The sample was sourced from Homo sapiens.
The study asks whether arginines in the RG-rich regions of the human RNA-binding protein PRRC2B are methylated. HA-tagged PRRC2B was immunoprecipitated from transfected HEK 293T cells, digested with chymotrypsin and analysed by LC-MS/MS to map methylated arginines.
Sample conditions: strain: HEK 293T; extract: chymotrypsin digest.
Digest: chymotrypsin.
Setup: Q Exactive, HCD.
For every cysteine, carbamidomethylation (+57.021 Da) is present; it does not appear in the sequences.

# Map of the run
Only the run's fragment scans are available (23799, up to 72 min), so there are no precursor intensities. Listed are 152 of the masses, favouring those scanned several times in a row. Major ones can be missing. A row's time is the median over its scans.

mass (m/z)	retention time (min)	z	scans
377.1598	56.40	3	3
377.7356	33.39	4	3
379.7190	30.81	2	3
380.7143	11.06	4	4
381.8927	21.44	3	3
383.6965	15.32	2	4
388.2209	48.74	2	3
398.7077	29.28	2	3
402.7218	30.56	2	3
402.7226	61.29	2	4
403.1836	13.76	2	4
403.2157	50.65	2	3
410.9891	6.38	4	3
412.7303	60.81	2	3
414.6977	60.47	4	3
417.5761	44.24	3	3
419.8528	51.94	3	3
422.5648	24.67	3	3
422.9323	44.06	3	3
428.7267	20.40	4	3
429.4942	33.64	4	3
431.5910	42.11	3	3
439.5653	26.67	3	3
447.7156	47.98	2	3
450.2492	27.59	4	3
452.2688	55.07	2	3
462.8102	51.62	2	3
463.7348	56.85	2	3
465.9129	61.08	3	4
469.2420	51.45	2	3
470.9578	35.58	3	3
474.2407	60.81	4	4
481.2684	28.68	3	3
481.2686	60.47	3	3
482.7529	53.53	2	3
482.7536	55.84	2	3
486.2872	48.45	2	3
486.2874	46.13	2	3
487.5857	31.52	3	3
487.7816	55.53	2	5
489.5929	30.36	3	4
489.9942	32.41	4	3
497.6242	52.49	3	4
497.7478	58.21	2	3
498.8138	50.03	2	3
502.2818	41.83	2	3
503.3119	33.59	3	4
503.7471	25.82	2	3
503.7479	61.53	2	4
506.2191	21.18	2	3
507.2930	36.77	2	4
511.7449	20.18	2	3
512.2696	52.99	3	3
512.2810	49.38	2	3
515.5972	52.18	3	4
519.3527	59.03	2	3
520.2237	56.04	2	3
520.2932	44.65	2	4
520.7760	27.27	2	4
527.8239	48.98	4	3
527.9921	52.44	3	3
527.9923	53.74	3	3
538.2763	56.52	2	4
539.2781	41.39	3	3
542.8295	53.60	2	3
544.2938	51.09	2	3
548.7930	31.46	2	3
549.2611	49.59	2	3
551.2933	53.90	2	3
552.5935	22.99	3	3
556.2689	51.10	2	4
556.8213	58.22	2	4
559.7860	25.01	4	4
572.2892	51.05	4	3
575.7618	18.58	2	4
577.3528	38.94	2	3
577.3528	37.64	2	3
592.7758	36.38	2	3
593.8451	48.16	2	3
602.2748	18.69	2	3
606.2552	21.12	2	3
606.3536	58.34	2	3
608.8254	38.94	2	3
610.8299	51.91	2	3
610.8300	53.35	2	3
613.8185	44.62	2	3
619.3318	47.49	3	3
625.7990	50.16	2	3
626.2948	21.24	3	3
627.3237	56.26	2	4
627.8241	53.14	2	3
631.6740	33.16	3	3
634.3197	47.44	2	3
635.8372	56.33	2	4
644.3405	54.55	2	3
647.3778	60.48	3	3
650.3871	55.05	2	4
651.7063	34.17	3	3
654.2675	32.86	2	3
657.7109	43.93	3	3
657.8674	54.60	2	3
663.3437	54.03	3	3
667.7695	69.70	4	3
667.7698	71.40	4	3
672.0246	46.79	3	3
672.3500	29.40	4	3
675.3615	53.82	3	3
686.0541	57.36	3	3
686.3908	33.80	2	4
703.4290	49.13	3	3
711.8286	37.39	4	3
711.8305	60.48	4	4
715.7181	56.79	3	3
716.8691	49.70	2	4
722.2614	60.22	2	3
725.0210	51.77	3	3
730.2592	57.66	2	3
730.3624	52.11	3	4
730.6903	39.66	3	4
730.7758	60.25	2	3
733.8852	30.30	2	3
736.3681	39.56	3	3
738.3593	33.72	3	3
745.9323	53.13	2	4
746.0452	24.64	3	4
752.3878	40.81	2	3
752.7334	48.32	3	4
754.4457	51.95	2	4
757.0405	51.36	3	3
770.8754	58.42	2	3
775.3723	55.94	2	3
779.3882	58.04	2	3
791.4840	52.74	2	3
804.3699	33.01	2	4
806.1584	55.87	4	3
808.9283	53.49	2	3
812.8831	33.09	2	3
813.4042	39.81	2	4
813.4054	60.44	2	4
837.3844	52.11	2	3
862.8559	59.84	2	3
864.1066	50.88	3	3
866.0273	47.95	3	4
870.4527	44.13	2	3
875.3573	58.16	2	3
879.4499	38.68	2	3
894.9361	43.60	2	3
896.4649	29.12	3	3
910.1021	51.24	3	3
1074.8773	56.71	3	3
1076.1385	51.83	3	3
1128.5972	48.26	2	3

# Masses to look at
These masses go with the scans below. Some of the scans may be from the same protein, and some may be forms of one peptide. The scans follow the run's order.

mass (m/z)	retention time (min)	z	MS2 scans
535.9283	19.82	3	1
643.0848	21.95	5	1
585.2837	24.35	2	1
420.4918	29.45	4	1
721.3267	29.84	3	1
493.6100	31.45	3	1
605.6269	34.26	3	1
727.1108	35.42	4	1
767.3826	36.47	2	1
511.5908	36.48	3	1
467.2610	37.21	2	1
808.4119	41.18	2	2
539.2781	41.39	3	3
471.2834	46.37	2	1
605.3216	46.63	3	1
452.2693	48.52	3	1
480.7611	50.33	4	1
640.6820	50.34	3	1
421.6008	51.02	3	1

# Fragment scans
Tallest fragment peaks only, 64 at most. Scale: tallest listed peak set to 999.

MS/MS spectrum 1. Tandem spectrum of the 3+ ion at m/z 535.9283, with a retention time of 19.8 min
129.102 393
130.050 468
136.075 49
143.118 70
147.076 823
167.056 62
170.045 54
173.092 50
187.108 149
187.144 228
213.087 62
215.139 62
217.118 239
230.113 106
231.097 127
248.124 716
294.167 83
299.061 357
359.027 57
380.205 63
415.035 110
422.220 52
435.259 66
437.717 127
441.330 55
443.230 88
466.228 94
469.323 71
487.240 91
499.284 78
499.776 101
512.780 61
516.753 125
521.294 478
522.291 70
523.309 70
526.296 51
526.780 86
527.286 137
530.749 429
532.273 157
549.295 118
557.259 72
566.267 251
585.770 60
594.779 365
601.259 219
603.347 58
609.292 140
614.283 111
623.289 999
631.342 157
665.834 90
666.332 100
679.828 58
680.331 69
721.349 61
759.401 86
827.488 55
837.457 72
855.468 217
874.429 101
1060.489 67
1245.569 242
Peptide call: RHTHVQDGEAGGITQ - secure
Matched peaks: 130.050 y1-NH3 | 147.076 y1 | 187.144 internal IT-CO | 215.139 internal IT | 230.113 y2-H2O | 231.097 y2-NH3 | 248.124 y2 | 294.167 b2 | 380.205 b6^2 | 437.717 b7^2 | 466.228 b8^2 | 530.749 b9^2 | 532.273 b4 | 557.259 b10-H2O^2 | 566.267 b10^2 | 585.770 b11-H2O^2 | 594.779 b11^2 | 603.347 a5 | 614.283 b12-H2O^2 | 623.289 b12^2 | 631.342 b5 | 679.828 b13^2 | 680.331 b13^2+i | 721.349 b14-H2O^2 | 759.401 b6 | 874.429 b7 | 1060.489 b9 | 1245.569 b12

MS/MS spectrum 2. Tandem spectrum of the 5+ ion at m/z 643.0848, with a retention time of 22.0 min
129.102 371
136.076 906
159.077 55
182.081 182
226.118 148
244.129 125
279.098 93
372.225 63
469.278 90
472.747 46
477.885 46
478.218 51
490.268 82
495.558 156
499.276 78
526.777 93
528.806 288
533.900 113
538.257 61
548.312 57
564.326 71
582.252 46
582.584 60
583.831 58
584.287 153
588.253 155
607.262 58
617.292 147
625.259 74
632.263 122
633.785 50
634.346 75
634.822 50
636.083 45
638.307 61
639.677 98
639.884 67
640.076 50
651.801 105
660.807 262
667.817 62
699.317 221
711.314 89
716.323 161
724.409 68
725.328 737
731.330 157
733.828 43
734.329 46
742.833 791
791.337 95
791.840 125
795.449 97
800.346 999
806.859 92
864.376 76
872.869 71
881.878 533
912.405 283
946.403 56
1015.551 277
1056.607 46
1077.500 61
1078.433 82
Peptide call: DKKPSKEMSSDSEYDSDDDRTKEERAY - secure
Matched peaks: 136.076 imm(Y) | 182.081 y1 | 226.118 b2-H2O | 244.129 b2 | 279.098 internal YD | 372.225 b3 | 469.278 b4 | 472.747 b8^2 | 495.558 y12^3 | 526.777 y8^2 | 533.900 y13^3 | 538.257 y4 | 584.287 y9^2 | 588.253 y14^3 | 617.292 b11^2 | 639.677 parent-NH3^5 | 651.801 b12-H2O^2 | 660.807 b12^2 | 699.317 y11^2 | 716.323 b13-H2O^2 | 725.328 b13^2 | 733.828 y12-H2O^2 | 734.329 y12-H2O^2+i | 742.833 y12^2 | 791.337 y13-H2O^2 | 791.840 y13-NH3^2 | 800.346 y13^2 | 806.859 b14^2 | 864.376 b15^2 | 872.869 y14-H2O^2 | 881.878 y14^2 | 946.403 y15^2

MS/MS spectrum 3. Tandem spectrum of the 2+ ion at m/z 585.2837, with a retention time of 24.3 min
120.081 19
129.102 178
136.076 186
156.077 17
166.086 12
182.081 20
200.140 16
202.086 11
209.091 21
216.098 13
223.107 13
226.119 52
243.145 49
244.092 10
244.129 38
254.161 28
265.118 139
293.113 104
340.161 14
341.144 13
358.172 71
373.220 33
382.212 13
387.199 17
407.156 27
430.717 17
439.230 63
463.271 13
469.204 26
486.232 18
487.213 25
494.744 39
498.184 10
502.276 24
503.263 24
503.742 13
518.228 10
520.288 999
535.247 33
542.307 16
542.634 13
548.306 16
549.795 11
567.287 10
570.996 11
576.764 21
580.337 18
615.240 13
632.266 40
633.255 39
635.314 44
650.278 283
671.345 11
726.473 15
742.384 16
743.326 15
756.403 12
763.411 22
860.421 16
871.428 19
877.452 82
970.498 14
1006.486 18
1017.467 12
Peptide call: YENKDPRTF - secure
Matched peaks: 120.081 imm(F) | 136.076 imm(Y) | 166.086 y1 | 216.098 internal EN-CO | 243.145 internal NK | 244.092 internal EN | 244.129 internal KD | 254.161 internal PR | 265.118 a2 | 293.113 b2 | 358.172 internal NKD | 382.212 y6^2 | 407.156 b3 | 430.717 y7-NH3^2 | 439.230 y7^2 | 487.213 internal ENKD | 494.744 y8-H2O^2 | 502.276 y4-H2O | 503.263 y4-NH3 | 518.228 b4-NH3 | 520.288 y4 | 535.247 b4 | 576.764 parent-NH3^2 | 632.266 b5-H2O | 633.255 b5-NH3 | 635.314 y5 | 650.278 b5 | 763.411 y6 | 860.421 y7-NH3 | 877.452 y7 | 1006.486 y8

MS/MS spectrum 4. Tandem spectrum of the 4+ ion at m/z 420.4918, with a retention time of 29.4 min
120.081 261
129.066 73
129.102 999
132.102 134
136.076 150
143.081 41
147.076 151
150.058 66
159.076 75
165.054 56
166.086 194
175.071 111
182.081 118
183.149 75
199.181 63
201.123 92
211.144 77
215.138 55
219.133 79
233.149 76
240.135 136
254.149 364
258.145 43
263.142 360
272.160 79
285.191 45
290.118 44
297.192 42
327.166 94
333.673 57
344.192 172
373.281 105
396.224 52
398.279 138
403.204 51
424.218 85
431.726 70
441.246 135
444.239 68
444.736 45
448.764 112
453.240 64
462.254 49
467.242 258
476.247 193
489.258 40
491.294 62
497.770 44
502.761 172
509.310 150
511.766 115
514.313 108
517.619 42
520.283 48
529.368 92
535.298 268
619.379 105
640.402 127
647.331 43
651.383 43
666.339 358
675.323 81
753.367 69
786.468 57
Peptide call: EKHKEVEAAQGVKIL - secure
Matched peaks: 132.102 y1 | 240.135 b2-H2O | 258.145 b2 | 285.191 internal GVK | 373.281 y3 | 398.279 internal GVKI | 403.204 b11^3 | 431.726 b7-H2O^2 | 467.242 b8-H2O^2 | 476.247 b8^2 | 502.761 b9-H2O^2 | 511.766 b9^2 | 514.313 y10^2 | 529.368 y5 | 640.402 y6-NH3

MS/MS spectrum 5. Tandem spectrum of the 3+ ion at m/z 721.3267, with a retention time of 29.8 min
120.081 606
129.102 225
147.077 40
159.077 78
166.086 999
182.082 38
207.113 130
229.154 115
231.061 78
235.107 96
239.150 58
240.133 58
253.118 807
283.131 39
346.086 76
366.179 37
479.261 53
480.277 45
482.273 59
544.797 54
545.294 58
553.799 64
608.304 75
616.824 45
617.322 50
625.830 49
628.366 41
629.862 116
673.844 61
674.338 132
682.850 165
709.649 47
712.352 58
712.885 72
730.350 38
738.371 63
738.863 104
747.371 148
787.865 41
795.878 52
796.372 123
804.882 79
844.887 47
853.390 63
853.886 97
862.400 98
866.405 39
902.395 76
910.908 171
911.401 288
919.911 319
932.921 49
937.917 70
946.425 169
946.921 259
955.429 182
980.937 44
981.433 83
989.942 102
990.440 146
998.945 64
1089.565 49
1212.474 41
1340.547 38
Peptide call: QKNKPGPNIESGNEDDDASF - probable
Matched peaks: 120.081 b2-H2O^2 | 159.077 internal AS | 166.086 y1 | 231.061 internal DD | 235.107 y2-H2O | 239.150 b2-H2O | 240.133 b2-NH3 | 253.118 y2 | 346.086 internal DDD | 366.179 internal PGPN | 479.261 internal PGPNI | 480.277 b9-H2O^2 | 482.273 b4-NH3 | 544.797 b10-H2O^2 | 545.294 b10-H2O^2+i | 553.799 b10^2 | 608.304 internal PGPNIE | 616.824 b12-H2O^2 | 617.322 b12-H2O^2+i | 625.830 b12^2 | 673.844 b13-H2O^2 | 674.338 b13-NH3^2 | 682.850 b13^2 | 738.371 b14-H2O^2 | 738.863 b14-NH3^2 | 747.371 b14^2 | 795.878 b15-H2O^2 | 796.372 b15-NH3^2 | 804.882 b15^2 | 853.390 b16-H2O^2 | 853.886 b16-NH3^2 | 862.400 b16^2 | 910.908 b17-H2O^2 | 911.401 b17-NH3^2 | 919.911 b17^2 | 946.425 b18-H2O^2 | 946.921 b18-NH3^2 | 955.429 b18^2 | 989.942 b19-H2O^2 | 990.440 b19-NH3^2 | 998.945 b19^2 | 1089.565 b10-NH3

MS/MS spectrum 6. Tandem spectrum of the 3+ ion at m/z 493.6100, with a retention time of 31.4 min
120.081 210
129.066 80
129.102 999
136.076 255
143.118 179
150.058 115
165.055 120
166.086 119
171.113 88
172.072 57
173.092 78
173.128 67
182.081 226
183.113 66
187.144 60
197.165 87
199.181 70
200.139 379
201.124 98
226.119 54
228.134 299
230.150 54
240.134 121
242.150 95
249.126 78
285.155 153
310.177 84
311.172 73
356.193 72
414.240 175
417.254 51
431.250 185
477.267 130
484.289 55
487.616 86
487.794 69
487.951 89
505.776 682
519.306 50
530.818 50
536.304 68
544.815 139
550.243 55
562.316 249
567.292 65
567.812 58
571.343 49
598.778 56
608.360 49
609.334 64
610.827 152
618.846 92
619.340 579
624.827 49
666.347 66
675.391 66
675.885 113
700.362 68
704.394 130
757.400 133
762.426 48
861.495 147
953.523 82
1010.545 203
Peptide call: AGINIGPVHKKDVM - secure
Matched peaks: 129.066 b2 | 150.058 y1 | 242.150 b3 | 249.126 y2 | 285.155 internal GIN | 356.193 b4 | 477.267 y8^2 | 505.776 y9^2 | 562.316 y10^2 | 610.827 y11-NH3^2 | 619.340 y11^2 | 675.885 y12^2 | 704.394 y13^2 | 757.400 y6 | 953.523 y8 | 1010.545 y9

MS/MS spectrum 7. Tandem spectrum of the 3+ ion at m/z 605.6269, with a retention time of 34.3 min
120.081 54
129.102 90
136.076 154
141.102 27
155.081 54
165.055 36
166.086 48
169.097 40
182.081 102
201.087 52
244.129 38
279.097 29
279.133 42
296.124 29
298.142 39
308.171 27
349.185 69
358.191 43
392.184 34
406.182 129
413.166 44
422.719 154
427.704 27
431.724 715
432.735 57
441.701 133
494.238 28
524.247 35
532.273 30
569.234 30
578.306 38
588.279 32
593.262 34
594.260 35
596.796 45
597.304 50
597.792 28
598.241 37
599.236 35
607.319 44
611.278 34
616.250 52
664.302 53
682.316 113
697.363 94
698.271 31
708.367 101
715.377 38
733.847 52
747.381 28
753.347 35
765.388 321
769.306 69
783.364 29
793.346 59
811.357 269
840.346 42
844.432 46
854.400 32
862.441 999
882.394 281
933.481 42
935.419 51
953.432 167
Peptide call: IGHTDSAEAAPGTIRGDF - secure
Matched peaks: 120.081 imm(F) | 141.102 internal AP-CO | 155.081 internal PG | 166.086 y1 | 169.097 internal AP | 201.087 internal AE | 308.171 b3 | 406.182 b8^2 | 422.719 y8-H2O^2 | 431.724 y8^2 | 441.701 b9^2 | 494.238 y4 | 524.247 b5 | 593.262 b6-H2O | 607.319 y5 | 611.278 b6 | 664.302 b7-H2O | 682.316 b7 | 708.367 y6 | 747.381 y7-H2O | 765.388 y7 | 783.364 a8 | 793.346 b8-H2O | 811.357 b8 | 844.432 y8-H2O | 854.400 a9 | 862.441 y8 | 882.394 b9 | 933.481 y9 | 935.419 b10-H2O | 953.432 b10

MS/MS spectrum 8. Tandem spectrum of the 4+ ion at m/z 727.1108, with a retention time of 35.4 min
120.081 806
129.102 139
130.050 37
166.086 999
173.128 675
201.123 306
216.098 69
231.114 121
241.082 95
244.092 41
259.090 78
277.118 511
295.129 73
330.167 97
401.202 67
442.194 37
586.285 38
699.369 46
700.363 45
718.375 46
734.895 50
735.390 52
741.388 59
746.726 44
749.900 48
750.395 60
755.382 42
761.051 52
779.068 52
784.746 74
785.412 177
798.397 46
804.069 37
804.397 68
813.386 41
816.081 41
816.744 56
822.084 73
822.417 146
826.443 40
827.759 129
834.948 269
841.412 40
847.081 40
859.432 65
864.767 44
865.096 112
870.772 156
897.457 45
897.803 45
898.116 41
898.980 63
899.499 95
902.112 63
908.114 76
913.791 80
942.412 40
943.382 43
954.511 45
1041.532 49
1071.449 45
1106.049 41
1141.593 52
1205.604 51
Peptide call: SLEAQGIKADRETVAVKPTENNEEEF isolated at M+1 - probable
Matched peaks: 120.081 imm(F) | 166.086 y1 | 173.128 a2 | 201.123 b2 | 216.098 internal EN-CO | 241.082 internal EE-H2O | 244.092 internal EN | 259.090 internal EE | 277.118 y2-H2O | 295.129 y2 | 330.167 b3 | 401.202 b4 | 442.194 internal PTEN | 586.285 b6 | 699.369 b7 | 700.363 b13^2 | 741.388 b14-NH3^2 | 746.726 b21^3 | 749.900 b14^2 | 750.395 b14^2+i | 784.746 b22^3 | 785.412 b15^2 | 826.443 b16-NH3^2 | 827.759 b23^3 | 834.948 b16^2 | 870.772 b24^3 | 902.112 y24^3 | 913.791 b25^3

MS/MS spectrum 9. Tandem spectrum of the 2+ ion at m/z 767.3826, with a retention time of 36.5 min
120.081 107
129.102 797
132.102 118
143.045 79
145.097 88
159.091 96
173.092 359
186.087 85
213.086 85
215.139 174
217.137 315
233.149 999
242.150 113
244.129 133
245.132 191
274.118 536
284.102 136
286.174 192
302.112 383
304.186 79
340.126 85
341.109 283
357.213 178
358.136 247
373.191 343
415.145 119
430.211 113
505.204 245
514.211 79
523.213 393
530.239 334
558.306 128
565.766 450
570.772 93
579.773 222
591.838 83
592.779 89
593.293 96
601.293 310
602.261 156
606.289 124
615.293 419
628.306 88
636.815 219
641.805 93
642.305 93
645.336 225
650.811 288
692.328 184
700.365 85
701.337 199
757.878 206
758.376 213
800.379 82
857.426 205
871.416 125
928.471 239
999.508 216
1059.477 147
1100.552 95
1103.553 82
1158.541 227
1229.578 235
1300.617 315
Peptide call: DWKKSPDSDVAATL isolated at M+1 - secure
Matched peaks: 132.102 y1 | 145.097 internal AT-CO | 159.091 imm(W) | 173.092 internal AT | 213.086 internal PD | 215.139 y2-H2O | 233.149 y2 | 242.150 internal VAA | 244.129 internal AAT | 274.118 a2 | 284.102 b2-H2O | 286.174 y3-H2O | 302.112 b2 | 304.186 y3 | 357.213 y4-H2O | 415.145 internal PDSD | 430.211 b3 | 514.211 internal PDSDV | 530.239 b9^2 | 558.306 b4 | 570.772 b10-H2O^2 | 579.773 b10^2 | 606.289 b11-H2O^2 | 615.293 b11^2 | 628.306 b5-NH3 | 641.805 b12-H2O^2 | 642.305 b12-NH3^2 | 645.336 b5 | 650.811 b12^2 | 692.328 b13-H2O^2 | 700.365 y13-H2O^2 | 701.337 b13^2 | 757.878 parent-H2O^2 | 758.376 parent-NH3^2 | 1059.477 b9 | 1103.553 y11 | 1158.541 b10 | 1229.578 b11 | 1300.617 b12

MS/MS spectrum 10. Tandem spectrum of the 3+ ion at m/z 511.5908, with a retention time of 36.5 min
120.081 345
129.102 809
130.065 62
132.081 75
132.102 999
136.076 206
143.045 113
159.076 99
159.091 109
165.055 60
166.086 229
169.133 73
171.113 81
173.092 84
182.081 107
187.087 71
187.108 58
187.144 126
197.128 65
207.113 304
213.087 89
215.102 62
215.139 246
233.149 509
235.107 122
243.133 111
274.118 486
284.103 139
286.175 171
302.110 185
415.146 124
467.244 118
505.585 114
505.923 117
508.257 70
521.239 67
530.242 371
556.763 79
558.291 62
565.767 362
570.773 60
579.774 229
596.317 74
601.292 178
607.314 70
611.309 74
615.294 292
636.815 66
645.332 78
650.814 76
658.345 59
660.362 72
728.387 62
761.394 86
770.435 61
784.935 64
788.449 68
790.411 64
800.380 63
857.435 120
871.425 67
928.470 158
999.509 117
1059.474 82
Peptide call: DWKKSPDSDVAATL - secure
Matched peaks: 132.102 y1 | 159.091 imm(W) | 171.113 internal VA | 173.092 internal AT | 187.108 internal DV-CO | 213.087 internal PD | 215.102 internal DV | 215.139 y2-H2O | 233.149 y2 | 274.118 a2 | 284.103 b2-H2O | 286.175 y3-H2O | 302.110 b2 | 415.146 internal PDSD | 505.585 parent-H2O^3 | 505.923 parent-H2O^3+i | 521.239 b9-H2O^2 | 530.242 b9^2 | 570.773 b10-H2O^2 | 579.774 b10^2 | 615.294 b11^2 | 645.332 b5 | 650.814 b12^2 | 658.345 y7-H2O | 1059.474 b9

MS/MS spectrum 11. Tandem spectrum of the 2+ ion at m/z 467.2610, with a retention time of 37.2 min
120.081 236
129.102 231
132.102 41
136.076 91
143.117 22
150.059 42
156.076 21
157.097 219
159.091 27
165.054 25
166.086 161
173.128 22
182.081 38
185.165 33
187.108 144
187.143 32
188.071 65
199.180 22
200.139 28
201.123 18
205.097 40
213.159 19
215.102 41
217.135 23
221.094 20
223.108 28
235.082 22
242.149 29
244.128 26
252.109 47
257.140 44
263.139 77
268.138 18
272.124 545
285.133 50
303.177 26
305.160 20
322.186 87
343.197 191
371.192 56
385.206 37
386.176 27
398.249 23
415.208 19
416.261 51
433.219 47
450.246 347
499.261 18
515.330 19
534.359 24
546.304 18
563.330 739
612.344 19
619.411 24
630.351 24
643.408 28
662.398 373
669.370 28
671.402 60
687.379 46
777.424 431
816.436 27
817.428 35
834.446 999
Peptide call: VGDVIQRF - secure
Matched peaks: 120.081 imm(F) | 129.102 a2 | 157.097 b2 | 166.086 y1 | 185.165 internal VI-CO | 187.108 internal DV-CO | 213.159 internal VI | 215.102 internal DV | 242.149 internal IQ | 244.128 a3 | 272.124 b3 | 305.160 y2-NH3 | 322.186 y2 | 343.197 a4 | 371.192 b4 | 385.206 internal GDVI | 398.249 internal IQR | 433.219 y3-NH3 | 450.246 y3 | 546.304 y4-NH3 | 563.330 y4 | 662.398 y5 | 777.424 y6 | 816.436 y7-H2O | 834.446 y7

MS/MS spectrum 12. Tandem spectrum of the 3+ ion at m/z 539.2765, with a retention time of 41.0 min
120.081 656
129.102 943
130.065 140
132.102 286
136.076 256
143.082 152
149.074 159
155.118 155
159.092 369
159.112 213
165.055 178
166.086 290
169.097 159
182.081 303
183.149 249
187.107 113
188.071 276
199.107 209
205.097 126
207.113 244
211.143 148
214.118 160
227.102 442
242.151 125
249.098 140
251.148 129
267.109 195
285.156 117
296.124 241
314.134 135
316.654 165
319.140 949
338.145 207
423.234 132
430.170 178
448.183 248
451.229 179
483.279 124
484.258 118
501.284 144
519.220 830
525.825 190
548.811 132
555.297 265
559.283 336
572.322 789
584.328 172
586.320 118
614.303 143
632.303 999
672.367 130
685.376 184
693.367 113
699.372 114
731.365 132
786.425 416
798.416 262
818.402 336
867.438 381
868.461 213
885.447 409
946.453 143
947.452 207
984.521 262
Peptide call: KMLQAPESVLAEHY - secure
Matched peaks: 136.076 imm(Y) | 159.112 internal SV-CO | 169.097 internal AP | 182.081 y1 | 187.107 internal SV | 199.107 internal PE-CO | 227.102 internal PE | 242.151 internal LQ | 249.098 internal EH-H2O | 251.148 b4^2 | 267.109 internal EH | 296.124 internal PES-H2O | 314.134 internal PES | 316.654 y5^2 | 319.140 y2 | 338.145 internal AEH | 430.170 y3-H2O | 448.183 y3 | 451.229 internal LAEH | 483.279 b4-H2O | 484.258 b4-NH3 | 501.284 b4 | 519.220 y4 | 555.297 b5-NH3 | 572.322 b5 | 632.303 y5 | 731.365 y6 | 798.416 b7 | 818.402 y7 | 867.438 b8-H2O | 885.447 b8 | 947.452 y8 | 984.521 b9

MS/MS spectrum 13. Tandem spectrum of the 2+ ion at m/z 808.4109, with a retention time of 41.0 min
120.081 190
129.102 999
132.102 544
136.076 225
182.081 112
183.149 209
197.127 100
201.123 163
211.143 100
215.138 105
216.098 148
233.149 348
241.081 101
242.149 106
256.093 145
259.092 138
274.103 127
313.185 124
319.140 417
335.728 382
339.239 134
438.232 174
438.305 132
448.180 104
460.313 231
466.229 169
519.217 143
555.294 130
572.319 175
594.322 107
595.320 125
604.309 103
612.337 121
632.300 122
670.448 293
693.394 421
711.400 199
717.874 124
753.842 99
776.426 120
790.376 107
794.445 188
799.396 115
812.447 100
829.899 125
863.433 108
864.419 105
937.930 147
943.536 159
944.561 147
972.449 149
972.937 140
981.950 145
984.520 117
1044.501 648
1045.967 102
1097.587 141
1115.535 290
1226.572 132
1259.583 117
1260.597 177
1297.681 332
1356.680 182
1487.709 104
The same neutral mass as scan 12, at another charge and at about the same time. The peaks in common include that scan's b5, b9, y1, y2, y3, y4 and y5.
Peptide call: KMLQAPESVLAEHY - secure
Matched peaks: 136.076 imm(Y) | 182.081 y1 | 313.185 internal LQA | 319.140 y2 | 448.180 y3 | 519.217 y4 | 555.294 b5-NH3 | 572.319 b5 | 632.300 y5 | 717.874 b13^2 | 799.396 parent-H2O^2 | 984.520 b9 | 1044.501 y9 | 1097.587 b10 | 1115.535 y10 | 1226.572 y11-NH3 | 1297.681 b12 | 1356.680 y12 | 1487.709 y13

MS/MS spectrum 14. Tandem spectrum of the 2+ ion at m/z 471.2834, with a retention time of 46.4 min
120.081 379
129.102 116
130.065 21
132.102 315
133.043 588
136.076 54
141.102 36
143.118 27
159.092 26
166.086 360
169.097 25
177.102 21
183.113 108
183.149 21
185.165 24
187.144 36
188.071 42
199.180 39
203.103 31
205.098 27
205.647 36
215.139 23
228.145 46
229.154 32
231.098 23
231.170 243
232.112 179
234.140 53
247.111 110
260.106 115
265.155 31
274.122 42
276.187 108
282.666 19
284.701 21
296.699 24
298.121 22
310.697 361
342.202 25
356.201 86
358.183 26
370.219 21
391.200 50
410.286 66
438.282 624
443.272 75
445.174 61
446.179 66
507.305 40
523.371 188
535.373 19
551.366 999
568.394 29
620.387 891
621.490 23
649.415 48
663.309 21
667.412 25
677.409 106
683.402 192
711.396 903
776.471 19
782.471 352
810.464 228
Peptide call: RAPIICVL - secure
Matched peaks: 132.102 y1 | 133.043 imm(C(cam)) | 141.102 internal AP-CO | 169.097 internal AP | 228.145 b2 | 231.170 y2 | 232.112 internal CV-CO | 260.106 internal CV | 274.122 internal IC | 276.187 b5^2 | 356.201 b6^2 | 391.200 y3 | 410.286 a4 | 438.282 b4 | 523.371 a5 | 551.366 b5 | 683.402 a6 | 711.396 b6 | 782.471 a7 | 810.464 b7

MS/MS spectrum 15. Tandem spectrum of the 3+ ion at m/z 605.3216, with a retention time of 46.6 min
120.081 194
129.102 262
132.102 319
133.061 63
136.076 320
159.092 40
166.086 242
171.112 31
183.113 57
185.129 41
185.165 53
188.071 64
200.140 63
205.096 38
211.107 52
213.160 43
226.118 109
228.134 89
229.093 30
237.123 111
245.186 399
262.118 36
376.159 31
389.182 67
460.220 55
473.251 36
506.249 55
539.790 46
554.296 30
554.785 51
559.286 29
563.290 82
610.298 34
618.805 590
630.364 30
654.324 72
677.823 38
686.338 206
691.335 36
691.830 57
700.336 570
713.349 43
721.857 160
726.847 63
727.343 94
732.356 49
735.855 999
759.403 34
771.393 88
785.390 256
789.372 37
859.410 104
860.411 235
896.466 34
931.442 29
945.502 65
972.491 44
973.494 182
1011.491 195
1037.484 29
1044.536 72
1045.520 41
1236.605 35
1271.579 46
Peptide call: KASVMLEHDPQYAVIL - secure
Matched peaks: 132.102 y1 | 136.076 imm(Y) | 171.112 internal AV | 183.113 b2-NH3 | 185.165 internal VI-CO | 200.140 b2 | 213.160 internal VI | 226.118 internal PQ | 245.186 y2 | 389.182 internal PQY | 460.220 internal PQYA | 506.249 b9^2 | 559.286 internal PQYAV | 610.298 b11-NH3^2 | 618.805 b11^2 | 630.364 b6 | 691.335 b12-H2O^2 | 691.830 b12-NH3^2 | 700.336 b12^2 | 726.847 b13-H2O^2 | 727.343 b13-NH3^2 | 735.855 b13^2 | 759.403 b7 | 785.390 b14^2 | 896.466 b8 | 1011.491 b9 | 1236.605 b11

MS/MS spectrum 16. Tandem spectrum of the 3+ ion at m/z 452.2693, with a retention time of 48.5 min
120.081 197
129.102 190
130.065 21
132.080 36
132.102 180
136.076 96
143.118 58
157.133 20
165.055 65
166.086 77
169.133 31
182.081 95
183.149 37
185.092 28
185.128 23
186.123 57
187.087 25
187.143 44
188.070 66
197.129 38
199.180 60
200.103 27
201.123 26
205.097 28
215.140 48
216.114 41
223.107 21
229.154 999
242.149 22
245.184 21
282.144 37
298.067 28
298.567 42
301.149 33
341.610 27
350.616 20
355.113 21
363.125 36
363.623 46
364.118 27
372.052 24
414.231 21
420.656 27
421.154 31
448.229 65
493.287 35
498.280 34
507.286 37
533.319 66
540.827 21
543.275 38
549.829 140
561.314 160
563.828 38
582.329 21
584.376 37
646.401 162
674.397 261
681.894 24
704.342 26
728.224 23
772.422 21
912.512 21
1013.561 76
Peptide call: GKDLEKTLAGLPL - secure
Matched peaks: 132.102 y1 | 186.123 b2 | 229.154 y2 | 242.149 internal LAG | 301.149 b3 | 414.231 b4 | 498.280 b10-H2O^2 | 507.286 b10^2 | 543.275 b5 | 563.828 b11^2 | 772.422 b7 | 1013.561 b10

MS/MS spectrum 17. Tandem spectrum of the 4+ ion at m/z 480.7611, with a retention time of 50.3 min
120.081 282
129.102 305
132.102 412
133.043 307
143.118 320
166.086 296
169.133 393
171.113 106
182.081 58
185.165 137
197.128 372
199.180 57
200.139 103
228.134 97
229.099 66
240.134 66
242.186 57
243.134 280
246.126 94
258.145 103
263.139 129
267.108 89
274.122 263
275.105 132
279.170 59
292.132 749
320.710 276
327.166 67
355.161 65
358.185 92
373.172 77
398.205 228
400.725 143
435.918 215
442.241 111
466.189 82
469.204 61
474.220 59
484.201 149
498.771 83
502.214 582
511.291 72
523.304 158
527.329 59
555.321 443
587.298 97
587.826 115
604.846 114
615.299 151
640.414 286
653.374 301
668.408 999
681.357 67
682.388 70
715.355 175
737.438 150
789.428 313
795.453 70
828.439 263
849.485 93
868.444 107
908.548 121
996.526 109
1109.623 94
Peptide call: KEDEIPVLKDELIHEL - probable
Matched peaks: 132.102 y1 | 240.134 b2-H2O | 243.134 y2-H2O | 258.145 b2 | 355.161 b3-H2O | 373.172 b3 | 398.205 y3 | 435.918 y11^3 | 474.220 a4 | 484.201 b4-H2O | 498.771 y8^2 | 502.214 b4 | 511.291 y4 | 604.846 y10^2 | 615.299 b5 | 653.374 y11^2 | 868.444 y7 | 996.526 y8 | 1109.623 y9

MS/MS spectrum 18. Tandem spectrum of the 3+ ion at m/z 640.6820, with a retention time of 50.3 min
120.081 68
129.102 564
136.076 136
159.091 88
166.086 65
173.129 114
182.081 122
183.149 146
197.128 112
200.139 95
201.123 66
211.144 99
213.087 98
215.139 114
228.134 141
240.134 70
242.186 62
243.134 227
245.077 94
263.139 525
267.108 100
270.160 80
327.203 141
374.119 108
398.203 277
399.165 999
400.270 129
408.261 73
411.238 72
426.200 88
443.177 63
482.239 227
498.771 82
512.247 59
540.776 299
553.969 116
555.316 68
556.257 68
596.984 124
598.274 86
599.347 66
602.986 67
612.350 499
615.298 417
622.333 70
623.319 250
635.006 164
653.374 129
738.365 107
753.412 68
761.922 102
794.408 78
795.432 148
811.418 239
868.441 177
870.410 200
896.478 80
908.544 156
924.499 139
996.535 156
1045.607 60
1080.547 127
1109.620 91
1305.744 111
The same neutral mass as scan 17, at another charge and at about the same time. Recurring here: that scan's b5, y3, y7, y8, y8^2, y9 and y11^2.
Peptide call: KEDEIPVLKDELIHEL - probable
Matched peaks: 240.134 b2-H2O | 243.134 y2-H2O | 374.119 internal EDE | 398.203 y3 | 498.771 y8^2 | 555.316 y9^2 | 598.274 b5-NH3 | 615.298 b5 | 635.006 parent-NH3^3 | 653.374 y11^2 | 753.412 y6 | 761.922 b13^2 | 811.418 b7 | 868.441 y7 | 896.478 y15^2 | 924.499 b8 | 996.535 y8 | 1109.620 y9 | 1305.744 y11

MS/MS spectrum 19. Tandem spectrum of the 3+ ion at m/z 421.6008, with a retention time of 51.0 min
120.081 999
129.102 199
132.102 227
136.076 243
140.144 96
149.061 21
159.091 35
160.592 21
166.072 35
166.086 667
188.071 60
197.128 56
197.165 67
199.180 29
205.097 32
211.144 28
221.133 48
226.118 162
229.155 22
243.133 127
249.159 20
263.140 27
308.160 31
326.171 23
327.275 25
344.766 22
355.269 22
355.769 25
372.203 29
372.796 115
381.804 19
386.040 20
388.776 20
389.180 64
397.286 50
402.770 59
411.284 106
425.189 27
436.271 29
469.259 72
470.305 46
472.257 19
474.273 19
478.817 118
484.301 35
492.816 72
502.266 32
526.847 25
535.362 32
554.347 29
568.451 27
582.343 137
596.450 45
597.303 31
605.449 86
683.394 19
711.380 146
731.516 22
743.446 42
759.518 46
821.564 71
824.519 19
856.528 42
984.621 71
Peptide call: KIKILPQYIF - favoured
Matched peaks: 120.081 imm(F) | 136.076 imm(Y) | 166.086 y1 | 211.144 internal LP | 226.118 internal PQ | 355.269 internal IKI | 389.180 internal PQY | 402.770 b7-NH3^2 | 411.284 b7^2 | 484.301 b8-NH3^2 | 492.816 b8^2 | 502.266 internal LPQY | 568.451 a5 | 596.450 b5 | 821.564 b7 | 984.621 b8

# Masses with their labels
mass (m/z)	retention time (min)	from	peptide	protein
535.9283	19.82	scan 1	RHTHVQDGEAGGITQ	EIF5B
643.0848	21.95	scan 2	DKKPSKEMSSDSEYDSDDDRTKEERAY	EIF5B
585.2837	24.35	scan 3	YENKDPRTF	EIF5B
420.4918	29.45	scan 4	EKHKEVEAAQGVKIL	EIF5B
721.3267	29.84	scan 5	QKNKPGPNIESGNEDDDASF	EIF5B
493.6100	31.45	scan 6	AGINIGPVHKKDVM	EIF5B
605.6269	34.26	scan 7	IGHTDSAEAAPGTIRGDF	NME4
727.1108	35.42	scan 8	SLEAQGIKADRETVAVKPTENNEEEF isolated at M+1	EIF5B
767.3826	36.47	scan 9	DWKKSPDSDVAATL isolated at M+1	EIF5B
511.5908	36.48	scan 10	DWKKSPDSDVAATL	EIF5B
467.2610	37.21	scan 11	VGDVIQRF	NME4
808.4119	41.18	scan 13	KMLQAPESVLAEHY	NME4
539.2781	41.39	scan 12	KMLQAPESVLAEHY	NME4
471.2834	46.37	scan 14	RAPIICVL	EIF5B
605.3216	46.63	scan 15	KASVMLEHDPQYAVIL	EIF5B
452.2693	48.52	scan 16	GKDLEKTLAGLPL	EIF5B
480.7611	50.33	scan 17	KEDEIPVLKDELIHEL	EIF5B
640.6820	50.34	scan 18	KEDEIPVLKDELIHEL	EIF5B
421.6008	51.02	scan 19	KIKILPQYIF (uncertain)	EIF5B, if the peptide is right

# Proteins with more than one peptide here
- Scans 1, 2, 3, 4, 5, 6, 8, 9, 10, 14, 15, 16, 17 and 18: 12 peptides of Eukaryotic translation initiation factor 5B (EIF5B, O60841). These scans cover residues 66-91, 204-223, 580-606, 630-637, 652-666, 763-776, 809-817, 920-947, 952-967 and 1006-1035 of its 1220 residues. Scan 19 may belong here too.
- Scans 7, 11, 12 and 13: 3 peptides of Nucleoside diphosphate kinase, mitochondrial (NME4, O00746). These scans cover residues 54-61, 72-85 and 124-141 of its 187 residues.